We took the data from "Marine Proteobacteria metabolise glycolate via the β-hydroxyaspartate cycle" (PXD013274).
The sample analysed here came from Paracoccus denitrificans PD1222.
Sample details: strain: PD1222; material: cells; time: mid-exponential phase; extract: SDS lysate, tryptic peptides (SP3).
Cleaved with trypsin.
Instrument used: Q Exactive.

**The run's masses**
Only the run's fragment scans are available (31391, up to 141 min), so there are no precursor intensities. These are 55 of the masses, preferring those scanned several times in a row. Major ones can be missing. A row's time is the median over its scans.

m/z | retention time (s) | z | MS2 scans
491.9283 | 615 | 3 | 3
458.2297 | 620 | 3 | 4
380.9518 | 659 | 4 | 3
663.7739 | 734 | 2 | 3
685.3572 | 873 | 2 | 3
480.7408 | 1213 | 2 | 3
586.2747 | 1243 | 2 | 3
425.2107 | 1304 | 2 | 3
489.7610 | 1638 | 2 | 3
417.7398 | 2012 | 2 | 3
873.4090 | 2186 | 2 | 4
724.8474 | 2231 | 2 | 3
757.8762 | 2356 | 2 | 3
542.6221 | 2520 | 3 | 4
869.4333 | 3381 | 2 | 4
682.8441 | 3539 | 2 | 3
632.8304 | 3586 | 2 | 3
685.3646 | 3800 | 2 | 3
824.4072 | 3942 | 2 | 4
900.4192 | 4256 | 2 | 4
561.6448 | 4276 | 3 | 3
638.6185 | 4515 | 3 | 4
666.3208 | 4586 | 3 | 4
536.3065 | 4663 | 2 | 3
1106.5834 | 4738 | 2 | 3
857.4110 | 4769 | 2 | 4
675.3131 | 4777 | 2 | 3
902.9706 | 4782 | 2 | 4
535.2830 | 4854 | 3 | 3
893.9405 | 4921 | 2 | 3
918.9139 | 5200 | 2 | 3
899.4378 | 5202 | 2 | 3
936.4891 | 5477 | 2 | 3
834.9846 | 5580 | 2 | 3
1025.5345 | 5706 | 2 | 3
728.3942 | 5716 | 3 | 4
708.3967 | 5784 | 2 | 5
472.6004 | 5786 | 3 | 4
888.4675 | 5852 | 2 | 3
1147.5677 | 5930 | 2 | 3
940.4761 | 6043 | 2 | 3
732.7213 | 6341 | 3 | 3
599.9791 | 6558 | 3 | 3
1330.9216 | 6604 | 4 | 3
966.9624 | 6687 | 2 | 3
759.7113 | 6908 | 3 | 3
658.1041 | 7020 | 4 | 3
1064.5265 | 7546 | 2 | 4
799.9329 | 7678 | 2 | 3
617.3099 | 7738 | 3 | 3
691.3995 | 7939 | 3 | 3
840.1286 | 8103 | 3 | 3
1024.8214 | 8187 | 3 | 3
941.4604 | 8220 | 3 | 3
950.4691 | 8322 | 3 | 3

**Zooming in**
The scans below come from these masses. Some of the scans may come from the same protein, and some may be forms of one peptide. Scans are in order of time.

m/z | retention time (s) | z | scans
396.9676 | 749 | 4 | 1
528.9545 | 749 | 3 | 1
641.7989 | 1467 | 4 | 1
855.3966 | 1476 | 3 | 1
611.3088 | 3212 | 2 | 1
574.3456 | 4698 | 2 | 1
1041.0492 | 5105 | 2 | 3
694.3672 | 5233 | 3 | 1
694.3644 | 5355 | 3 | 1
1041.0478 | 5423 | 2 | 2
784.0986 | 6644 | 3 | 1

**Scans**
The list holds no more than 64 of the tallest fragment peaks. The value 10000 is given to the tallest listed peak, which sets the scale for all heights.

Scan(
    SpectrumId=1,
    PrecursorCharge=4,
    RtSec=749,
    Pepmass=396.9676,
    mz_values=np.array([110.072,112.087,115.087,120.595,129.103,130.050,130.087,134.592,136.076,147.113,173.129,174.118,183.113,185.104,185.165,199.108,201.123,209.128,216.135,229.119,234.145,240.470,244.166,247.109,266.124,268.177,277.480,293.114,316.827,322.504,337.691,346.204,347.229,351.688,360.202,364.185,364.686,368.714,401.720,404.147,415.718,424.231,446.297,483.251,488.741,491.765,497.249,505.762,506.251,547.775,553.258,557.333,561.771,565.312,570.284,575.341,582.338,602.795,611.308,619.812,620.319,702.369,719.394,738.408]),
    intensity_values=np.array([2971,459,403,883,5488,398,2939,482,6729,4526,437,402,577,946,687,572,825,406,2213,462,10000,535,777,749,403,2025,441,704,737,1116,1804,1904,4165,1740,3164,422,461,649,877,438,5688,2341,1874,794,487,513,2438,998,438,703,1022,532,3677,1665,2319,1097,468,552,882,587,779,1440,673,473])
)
Candidate: KRPAEHQYEVISK [high, 99%]
From: Protein-export protein SecB (secB, A1B5S4)
Peak annotations:
147.11 → y1
234.15 → y2
347.23 → y3
174.12 → y3(2+)
446.30 → y4
575.34 → y5
738.41 → y6
582.34 → b5
719.39 → b6
360.20 → b6(2+)
240.47 → b6(3+)
424.23 → b7(2+)
505.76 → b8(2+)
570.28 → b9(2+)
619.81 → b10(2+)
129.10 → y1-H2O
130.09 → y1-NH3
216.14 → y2-H2O
557.33 → y5-H2O
268.18 → b2-NH3
134.59 → b2-NH3(2+)
565.31 → b5-NH3
702.37 → b6-NH3
351.69 → b6-NH3(2+)
415.72 → b7-NH3(2+)
497.25 → b8-NH3(2+)
561.77 → b9-NH3(2+)
611.31 → b10-NH3(2+)
173.13 → internal-IS-CO
183.11 → internal-IS-H2O
201.12 → internal-IS
229.12 → internal-EV
266.12 → internal-HQ
293.11 → internal-YE
110.07 → imm(H)
112.09 → imm(R-NH3)
136.08 → imm(Y)
620.32 → b10(2+)+i

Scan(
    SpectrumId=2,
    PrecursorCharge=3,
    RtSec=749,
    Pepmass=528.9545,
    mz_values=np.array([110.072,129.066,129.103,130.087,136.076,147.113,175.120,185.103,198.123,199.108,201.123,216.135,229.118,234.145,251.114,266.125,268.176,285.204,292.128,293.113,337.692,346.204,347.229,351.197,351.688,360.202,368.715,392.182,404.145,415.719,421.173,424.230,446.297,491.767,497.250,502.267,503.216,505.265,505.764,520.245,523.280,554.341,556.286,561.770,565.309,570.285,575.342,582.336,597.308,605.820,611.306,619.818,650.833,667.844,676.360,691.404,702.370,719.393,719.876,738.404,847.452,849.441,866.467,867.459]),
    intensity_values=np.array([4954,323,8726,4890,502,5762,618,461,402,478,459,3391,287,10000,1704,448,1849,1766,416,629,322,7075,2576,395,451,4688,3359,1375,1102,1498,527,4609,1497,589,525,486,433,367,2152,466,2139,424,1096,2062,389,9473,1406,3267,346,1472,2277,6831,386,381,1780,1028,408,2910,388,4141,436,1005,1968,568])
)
The same neutral mass as scan 1, in a different charge state and at about the same time. Recurring here: that scan's b9(2+), b10(2+), y1, y2, y3, y4, y5 and y6.
Candidate: KRPAEHQYEVISK [high, 99%]
From: Protein-export protein SecB (secB, A1B5S4)
Peak annotations:
147.11 → y1
234.15 → y2
347.23 → y3
446.30 → y4
575.34 → y5
738.40 → y6
866.47 → y7
502.27 → y8(2+)
650.83 → y11(2+)
285.20 → b2
582.34 → b5
719.39 → b6
360.20 → b6(2+)
847.45 → b7
424.23 → b7(2+)
505.76 → b8(2+)
570.29 → b9(2+)
619.82 → b10(2+)
676.36 → b11(2+)
719.88 → b12(2+)
129.10 → y1-H2O
130.09 → y1-NH3
216.14 → y2-H2O
849.44 → y7-NH3
268.18 → b2-NH3
565.31 → b5-NH3
702.37 → b6-NH3
351.20 → b6-H2O(2+)
351.69 → b6-NH3(2+)
415.72 → b7-NH3(2+)
497.25 → b8-NH3(2+)
561.77 → b9-NH3(2+)
611.31 → b10-NH3(2+)
667.84 → b11-NH3(2+)
554.34 → a5
691.40 → a6
523.28 → p-NH3(3+)
201.12 → internal-IS
229.12 → internal-EV
266.13 → internal-HQ
292.13 → internal-QY
293.11 → internal-YE
392.18 → internal-YEV
421.17 → internal-QYE
505.27 → internal-YEVI
520.25 → internal-QYEV
110.07 → imm(H)
136.08 → imm(Y)

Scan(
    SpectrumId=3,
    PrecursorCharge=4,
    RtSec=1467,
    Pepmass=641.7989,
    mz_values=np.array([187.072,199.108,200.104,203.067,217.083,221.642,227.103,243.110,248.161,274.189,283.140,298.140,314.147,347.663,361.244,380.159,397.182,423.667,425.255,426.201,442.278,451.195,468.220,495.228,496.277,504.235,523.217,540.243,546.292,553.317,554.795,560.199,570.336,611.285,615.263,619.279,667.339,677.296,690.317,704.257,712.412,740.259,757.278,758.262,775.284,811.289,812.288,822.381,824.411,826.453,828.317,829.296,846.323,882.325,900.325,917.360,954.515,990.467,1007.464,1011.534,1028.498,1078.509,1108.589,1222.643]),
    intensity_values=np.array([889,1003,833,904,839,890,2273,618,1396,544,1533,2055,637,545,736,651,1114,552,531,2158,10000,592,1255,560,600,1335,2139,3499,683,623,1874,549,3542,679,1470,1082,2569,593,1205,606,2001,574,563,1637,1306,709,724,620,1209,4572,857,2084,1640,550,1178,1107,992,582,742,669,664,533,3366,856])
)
Candidate: SDENNSGAAAPEAQNPGQNAAQPAVR [high, 99%]
From: Protein-export protein SecB (secB, A1B5S4)
Peak annotations:
274.19 → y2
442.28 → y4
221.64 → y4(2+)
570.34 → y5
712.41 → y7
826.45 → y8
954.52 → y9
1011.53 → y10
1108.59 → y11
554.80 → y11(2+)
1222.64 → y12
824.41 → y16(2+)
203.07 → b2
560.20 → b5
704.26 → b7
775.28 → b8
846.32 → b9
917.36 → b10
425.26 → y4-NH3
553.32 → y5-NH3
546.29 → y11-NH3(2+)
667.34 → y13-NH3(2+)
757.28 → b8-H2O
758.26 → b8-NH3
828.32 → b9-H2O
829.30 → b9-NH3
900.33 → b10-NH3
199.11 → internal-PE-CO
200.10 → internal-AQ
227.10 → internal-PE
243.11 → internal-QN
283.14 → internal-PGQ
298.14 → internal-APE
314.15 → internal-AQN
397.18 → internal-QNPG
426.20 → internal-PEAQ
468.22 → internal-PGQNA
540.24 → internal-PEAQN

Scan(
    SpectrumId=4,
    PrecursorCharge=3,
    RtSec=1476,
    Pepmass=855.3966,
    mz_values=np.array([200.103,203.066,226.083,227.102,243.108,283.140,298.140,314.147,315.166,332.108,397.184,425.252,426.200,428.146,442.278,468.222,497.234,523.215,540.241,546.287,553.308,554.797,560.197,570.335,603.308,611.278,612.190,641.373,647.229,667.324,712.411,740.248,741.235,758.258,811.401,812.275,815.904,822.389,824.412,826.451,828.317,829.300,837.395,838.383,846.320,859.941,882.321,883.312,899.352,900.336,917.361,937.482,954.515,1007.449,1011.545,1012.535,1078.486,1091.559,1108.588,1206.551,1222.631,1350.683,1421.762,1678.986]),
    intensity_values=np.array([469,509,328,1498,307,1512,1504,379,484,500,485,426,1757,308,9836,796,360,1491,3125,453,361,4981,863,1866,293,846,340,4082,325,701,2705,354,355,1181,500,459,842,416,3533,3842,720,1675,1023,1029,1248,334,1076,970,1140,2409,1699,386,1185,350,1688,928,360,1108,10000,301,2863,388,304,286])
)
Same neutral mass as scan 3, at another charge and at about the same time. Shared peaks include that scan's y7, y8, y9, y10, y11, y11(2+), y12 and y16(2+).
Candidate: SDENNSGAAAPEAQNPGQNAAQPAVR [high, 99%]
From: Protein-export protein SecB (secB, A1B5S4)
Peak annotations:
442.28 → y4
570.34 → y5
641.37 → y6
712.41 → y7
826.45 → y8
954.52 → y9
1011.55 → y10
1108.59 → y11
554.80 → y11(2+)
1222.63 → y12
1350.68 → y13
824.41 → y16(2+)
859.94 → y17(2+)
203.07 → b2
332.11 → b3
560.20 → b5
647.23 → b6
846.32 → b9
917.36 → b10
425.25 → y4-NH3
553.31 → y5-NH3
937.48 → y9-NH3
1091.56 → y11-NH3
546.29 → y11-NH3(2+)
603.31 → y12-NH3(2+)
667.32 → y13-NH3(2+)
815.90 → y16-NH3(2+)
428.15 → b4-H2O
758.26 → b8-NH3
828.32 → b9-H2O
829.30 → b9-NH3
899.35 → b10-H2O
900.34 → b10-NH3
200.10 → internal-AQ
227.10 → internal-PE
243.11 → internal-QN
283.14 → internal-PGQ
298.14 → internal-APE
314.15 → internal-AQN
397.18 → internal-QNPG
426.20 → internal-PEAQ
468.22 → internal-PGQNA
540.24 → internal-PEAQN

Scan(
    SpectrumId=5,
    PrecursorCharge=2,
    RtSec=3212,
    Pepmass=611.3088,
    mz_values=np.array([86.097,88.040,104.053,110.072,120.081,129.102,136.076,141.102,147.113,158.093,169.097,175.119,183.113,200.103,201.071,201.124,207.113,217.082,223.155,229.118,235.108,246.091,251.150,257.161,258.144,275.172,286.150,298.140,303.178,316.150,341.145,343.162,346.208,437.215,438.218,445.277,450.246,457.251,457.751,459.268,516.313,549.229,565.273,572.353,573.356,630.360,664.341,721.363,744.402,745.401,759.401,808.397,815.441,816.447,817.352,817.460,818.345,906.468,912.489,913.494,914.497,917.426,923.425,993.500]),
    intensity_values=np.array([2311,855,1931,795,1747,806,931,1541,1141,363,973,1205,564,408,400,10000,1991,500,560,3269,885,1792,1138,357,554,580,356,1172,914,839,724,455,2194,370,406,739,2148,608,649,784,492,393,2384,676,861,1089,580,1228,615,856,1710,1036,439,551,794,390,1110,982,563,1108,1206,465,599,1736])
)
Candidate: DLSFENAVAQK [high, 99%]
From: Protein-export protein SecB (secB, A1B5S4)
Peak annotations:
147.11 → y1
275.17 → y2
346.21 → y3
445.28 → y4
516.31 → y5
630.36 → y6
759.40 → y7
906.47 → y8
993.50 → y9
229.12 → b2
316.15 → b3
129.10 → y1-H2O
257.16 → y2-H2O
258.14 → y2-NH3
298.14 → b3-H2O
88.04 → a1
201.12 → a2
200.10 → internal-AQ
207.11 → internal-SF-CO
235.11 → internal-SF
86.10 → imm(L/I)
120.08 → imm(F)
Likely also present: MNIDASSSTDSGVDFGAR (3+, m/z 610.60): y1 175.12, b2 246.09, y3 303.18, y4 450.25, y5 565.27, y6 664.34, y7 721.36, y8 808.40, y9 923.43

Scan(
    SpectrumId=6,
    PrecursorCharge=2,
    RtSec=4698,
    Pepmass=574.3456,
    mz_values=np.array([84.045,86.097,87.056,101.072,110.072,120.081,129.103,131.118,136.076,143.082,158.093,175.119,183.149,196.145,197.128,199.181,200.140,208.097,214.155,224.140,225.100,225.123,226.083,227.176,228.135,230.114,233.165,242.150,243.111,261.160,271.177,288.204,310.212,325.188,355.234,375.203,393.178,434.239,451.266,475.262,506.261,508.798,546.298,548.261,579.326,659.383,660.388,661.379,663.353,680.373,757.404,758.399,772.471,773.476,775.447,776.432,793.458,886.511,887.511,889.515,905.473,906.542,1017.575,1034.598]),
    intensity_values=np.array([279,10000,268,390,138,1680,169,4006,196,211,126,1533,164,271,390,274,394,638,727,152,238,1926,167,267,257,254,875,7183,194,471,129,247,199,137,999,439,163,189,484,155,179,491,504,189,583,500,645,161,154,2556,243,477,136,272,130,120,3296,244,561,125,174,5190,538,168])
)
Candidate: LQILTQYIR [high, 99%]
From: Protein-export protein SecB (secB, A1B5S4)
Peak annotations:
175.12 → y1
288.20 → y2
451.27 → y3
579.33 → y4
680.37 → y5
793.46 → y6
906.54 → y7
1034.60 → y8
242.15 → b2
355.23 → b3
158.09 → y1-NH3
271.18 → y2-NH3
434.24 → y3-NH3
663.35 → y5-NH3
775.45 → y6-H2O
776.43 → y6-NH3
889.52 → y7-NH3
1017.58 → y8-NH3
508.80 → y8-H2O(2+)
224.14 → b2-H2O
225.12 → b2-NH3
214.16 → a2
199.18 → internal-IL-CO
227.18 → internal-IL
230.11 → internal-TQ
393.18 → internal-TQY
506.26 → internal-LTQY
84.05 → imm(Q-NH3)
86.10 → imm(L/I)
101.07 → imm(Q)
136.08 → imm(Y)
Likely also present: FLNILATAQR (2+, m/z 573.84): b2 261.16, b3 375.20, y4 475.26, y5 546.30, y6 659.38, y7 772.47, y8 886.51

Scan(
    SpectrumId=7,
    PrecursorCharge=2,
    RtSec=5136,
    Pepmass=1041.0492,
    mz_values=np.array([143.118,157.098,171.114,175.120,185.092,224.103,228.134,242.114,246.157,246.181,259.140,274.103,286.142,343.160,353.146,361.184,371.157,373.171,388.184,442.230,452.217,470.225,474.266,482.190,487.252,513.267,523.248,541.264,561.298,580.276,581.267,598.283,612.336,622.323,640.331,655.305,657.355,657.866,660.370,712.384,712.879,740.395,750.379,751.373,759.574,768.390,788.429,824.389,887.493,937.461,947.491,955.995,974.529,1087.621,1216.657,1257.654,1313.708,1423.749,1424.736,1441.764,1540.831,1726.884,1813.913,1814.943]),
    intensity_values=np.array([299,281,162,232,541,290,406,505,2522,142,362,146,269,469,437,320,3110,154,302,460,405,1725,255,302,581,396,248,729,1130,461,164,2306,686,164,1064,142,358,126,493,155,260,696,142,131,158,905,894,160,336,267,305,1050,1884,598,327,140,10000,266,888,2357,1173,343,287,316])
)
Candidate: GLPSGEVQPEISVQVSLDAR [high, 99%]
From: Protein-export protein SecB (secB, A1B5S4)
Peak annotations:
175.12 → y1
246.16 → y2
361.18 → y3
474.27 → y4
561.30 → y5
660.37 → y6
788.43 → y7
887.49 → y8
974.53 → y9
1087.62 → y10
1216.66 → y11
1313.71 → y12
657.36 → y12(2+)
1441.76 → y13
1540.83 → y14
1726.88 → y16
1813.91 → y17
956.00 → y18(2+)
171.11 → b2
541.26 → b6
640.33 → b7
768.39 → b8
1423.75 → y13-H2O
1424.74 → y13-NH3
712.38 → y13-H2O(2+)
712.88 → y13-NH3(2+)
947.49 → y18-NH3(2+)
523.25 → b6-H2O
622.32 → b7-H2O
750.38 → b8-H2O
751.37 → b8-NH3
143.12 → a2
513.27 → a6
612.34 → a7
740.40 → a8
157.10 → internal-PS-CO
185.09 → internal-PS
224.10 → internal-PSG-H2O
228.13 → internal-VQ
242.11 → internal-PSG
274.10 → internal-SGE
286.14 → internal-GEV
371.16 → internal-PSGE
373.17 → internal-SGEV
470.23 → internal-PSGEV
598.28 → internal-PSGEVQ

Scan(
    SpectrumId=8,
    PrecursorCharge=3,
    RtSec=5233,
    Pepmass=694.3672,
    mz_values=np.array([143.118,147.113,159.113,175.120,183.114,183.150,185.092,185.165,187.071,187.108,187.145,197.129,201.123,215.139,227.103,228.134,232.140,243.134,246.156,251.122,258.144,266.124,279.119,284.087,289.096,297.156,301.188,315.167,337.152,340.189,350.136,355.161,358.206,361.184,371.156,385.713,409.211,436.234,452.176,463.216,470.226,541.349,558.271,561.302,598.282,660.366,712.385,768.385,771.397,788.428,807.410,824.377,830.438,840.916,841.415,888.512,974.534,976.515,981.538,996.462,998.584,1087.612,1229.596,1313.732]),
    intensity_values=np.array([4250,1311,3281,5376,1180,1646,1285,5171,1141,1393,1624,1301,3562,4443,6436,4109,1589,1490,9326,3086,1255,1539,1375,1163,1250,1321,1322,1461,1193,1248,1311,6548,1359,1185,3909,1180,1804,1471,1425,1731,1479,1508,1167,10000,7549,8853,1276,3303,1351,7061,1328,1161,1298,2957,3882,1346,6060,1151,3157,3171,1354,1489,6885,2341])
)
Same neutral mass as scan 7, at another charge, but 2 min later. The peaks in common include that scan's y1, y2, y3, y5, y6, y7, y9 and y10.
Candidate: GLPSGEVQPEISVQVSLDAR [fairly high, 90%]
From: Protein-export protein SecB (secB, A1B5S4)
Peak annotations:
175.12 → y1
246.16 → y2
361.18 → y3
561.30 → y5
660.37 → y6
788.43 → y7
974.53 → y9
1087.61 → y10
768.39 → b8
771.40 → y7-NH3
385.71 → y7-H2O(2+)
712.39 → y13-H2O(2+)
143.12 → a2
297.16 → internal-SVQ-H2O
315.17 → internal-SVQ
337.15 → internal-QPE-H2O
340.19 → internal-PEI
355.16 → internal-QPE
371.16 → internal-PSGE
470.23 → internal-PSGEV
598.28 → internal-PSGEVQ

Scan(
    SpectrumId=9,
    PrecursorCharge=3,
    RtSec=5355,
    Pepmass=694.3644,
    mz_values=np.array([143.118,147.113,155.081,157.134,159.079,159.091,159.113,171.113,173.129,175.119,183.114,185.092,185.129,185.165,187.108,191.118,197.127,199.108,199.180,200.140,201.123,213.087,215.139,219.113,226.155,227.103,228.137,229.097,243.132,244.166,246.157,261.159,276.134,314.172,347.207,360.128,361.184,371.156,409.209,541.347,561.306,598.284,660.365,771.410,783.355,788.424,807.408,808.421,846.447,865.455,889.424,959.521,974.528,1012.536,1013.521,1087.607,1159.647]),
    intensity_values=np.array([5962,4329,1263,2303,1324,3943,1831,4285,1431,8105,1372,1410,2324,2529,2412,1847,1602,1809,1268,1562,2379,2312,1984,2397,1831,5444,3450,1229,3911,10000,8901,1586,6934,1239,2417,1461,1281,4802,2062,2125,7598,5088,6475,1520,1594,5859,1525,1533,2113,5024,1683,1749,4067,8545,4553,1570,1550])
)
Same precursor as scan 8, but 2 min later. Shared peaks include that scan's y1, y2, y3, y5, y6, y7, y9 and y10.
Candidate: GLPSGEVQPEISVQVSLDAR [high, 99%]
From: Protein-export protein SecB (secB, A1B5S4)
Peak annotations:
175.12 → y1
246.16 → y2
361.18 → y3
561.31 → y5
660.37 → y6
788.42 → y7
974.53 → y9
1087.61 → y10
1012.54 → y19(2+)
171.11 → b2
865.46 → b9
771.41 → y7-NH3
143.12 → a2
371.16 → internal-PSGE
598.28 → internal-PSGEVQ

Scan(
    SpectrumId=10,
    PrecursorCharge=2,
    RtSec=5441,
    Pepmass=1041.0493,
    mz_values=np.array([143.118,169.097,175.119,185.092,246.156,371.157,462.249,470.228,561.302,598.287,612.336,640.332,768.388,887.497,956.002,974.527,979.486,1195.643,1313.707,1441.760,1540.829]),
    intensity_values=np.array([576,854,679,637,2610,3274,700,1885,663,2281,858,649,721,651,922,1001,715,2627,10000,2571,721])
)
Same precursor as scan 7, but 5 min later. The peaks in common include scan 7's y2, y5, y8, y9, y12, y13, y14 and y18(2+).
Candidate: GLPSGEVQPEISVQVSLDAR [fairly high, 90%]
From: Protein-export protein SecB (secB, A1B5S4)
Peak annotations:
175.12 → y1
246.16 → y2
561.30 → y5
887.50 → y8
974.53 → y9
1313.71 → y12
1441.76 → y13
1540.83 → y14
956.00 → y18(2+)
640.33 → b7
768.39 → b8
143.12 → a2
612.34 → a7
185.09 → internal-PS
371.16 → internal-PSGE
470.23 → internal-PSGEV
598.29 → internal-PSGEVQ

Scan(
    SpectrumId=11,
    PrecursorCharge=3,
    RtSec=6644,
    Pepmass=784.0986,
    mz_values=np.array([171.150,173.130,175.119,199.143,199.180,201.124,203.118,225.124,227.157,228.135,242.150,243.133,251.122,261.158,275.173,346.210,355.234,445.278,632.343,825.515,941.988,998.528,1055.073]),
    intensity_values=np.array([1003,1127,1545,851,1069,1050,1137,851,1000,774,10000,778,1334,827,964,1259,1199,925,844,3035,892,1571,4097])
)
Against scan 5, the neutral mass is about 1128.67 Da heavier. The peaks in common include scan 5's y2, y3 and y4.
Candidate: LQILTQYIRDLSFENAVAQK [fairly high, 90%]
From: Protein-export protein SecB (secB, A1B5S4)
Peak annotations:
275.17 → y2
346.21 → y3
445.28 → y4
941.99 → y16(2+)
998.53 → y17(2+)
1055.07 → y18(2+)
242.15 → b2
355.23 → b3
225.12 → b2-NH3
173.13 → internal-LS-CO
201.12 → internal-LS

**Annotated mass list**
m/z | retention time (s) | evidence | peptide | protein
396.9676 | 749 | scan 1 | KRPAEHQYEVISK | secB
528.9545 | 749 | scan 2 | KRPAEHQYEVISK | secB
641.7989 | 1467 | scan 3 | SDENNSGAAAPEAQNPGQNAAQPAVR | secB
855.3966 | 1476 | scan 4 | SDENNSGAAAPEAQNPGQNAAQPAVR | secB
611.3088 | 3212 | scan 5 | DLSFENAVAQK | secB
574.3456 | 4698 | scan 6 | LQILTQYIR | secB
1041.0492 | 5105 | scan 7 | GLPSGEVQPEISVQVSLDAR | secB
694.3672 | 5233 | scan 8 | GLPSGEVQPEISVQVSLDAR | secB
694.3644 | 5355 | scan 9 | GLPSGEVQPEISVQVSLDAR | secB
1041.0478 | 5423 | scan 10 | GLPSGEVQPEISVQVSLDAR | secB
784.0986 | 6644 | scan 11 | LQILTQYIRDLSFENAVAQK | secB

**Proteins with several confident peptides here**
- Scans 1, 2, 3, 4, 5, 6, 7, 8, 9, 10 and 11: 6 peptides of Protein-export protein SecB (secB, A1B5S4). These scans cover residues 2-80 of its 177 residues.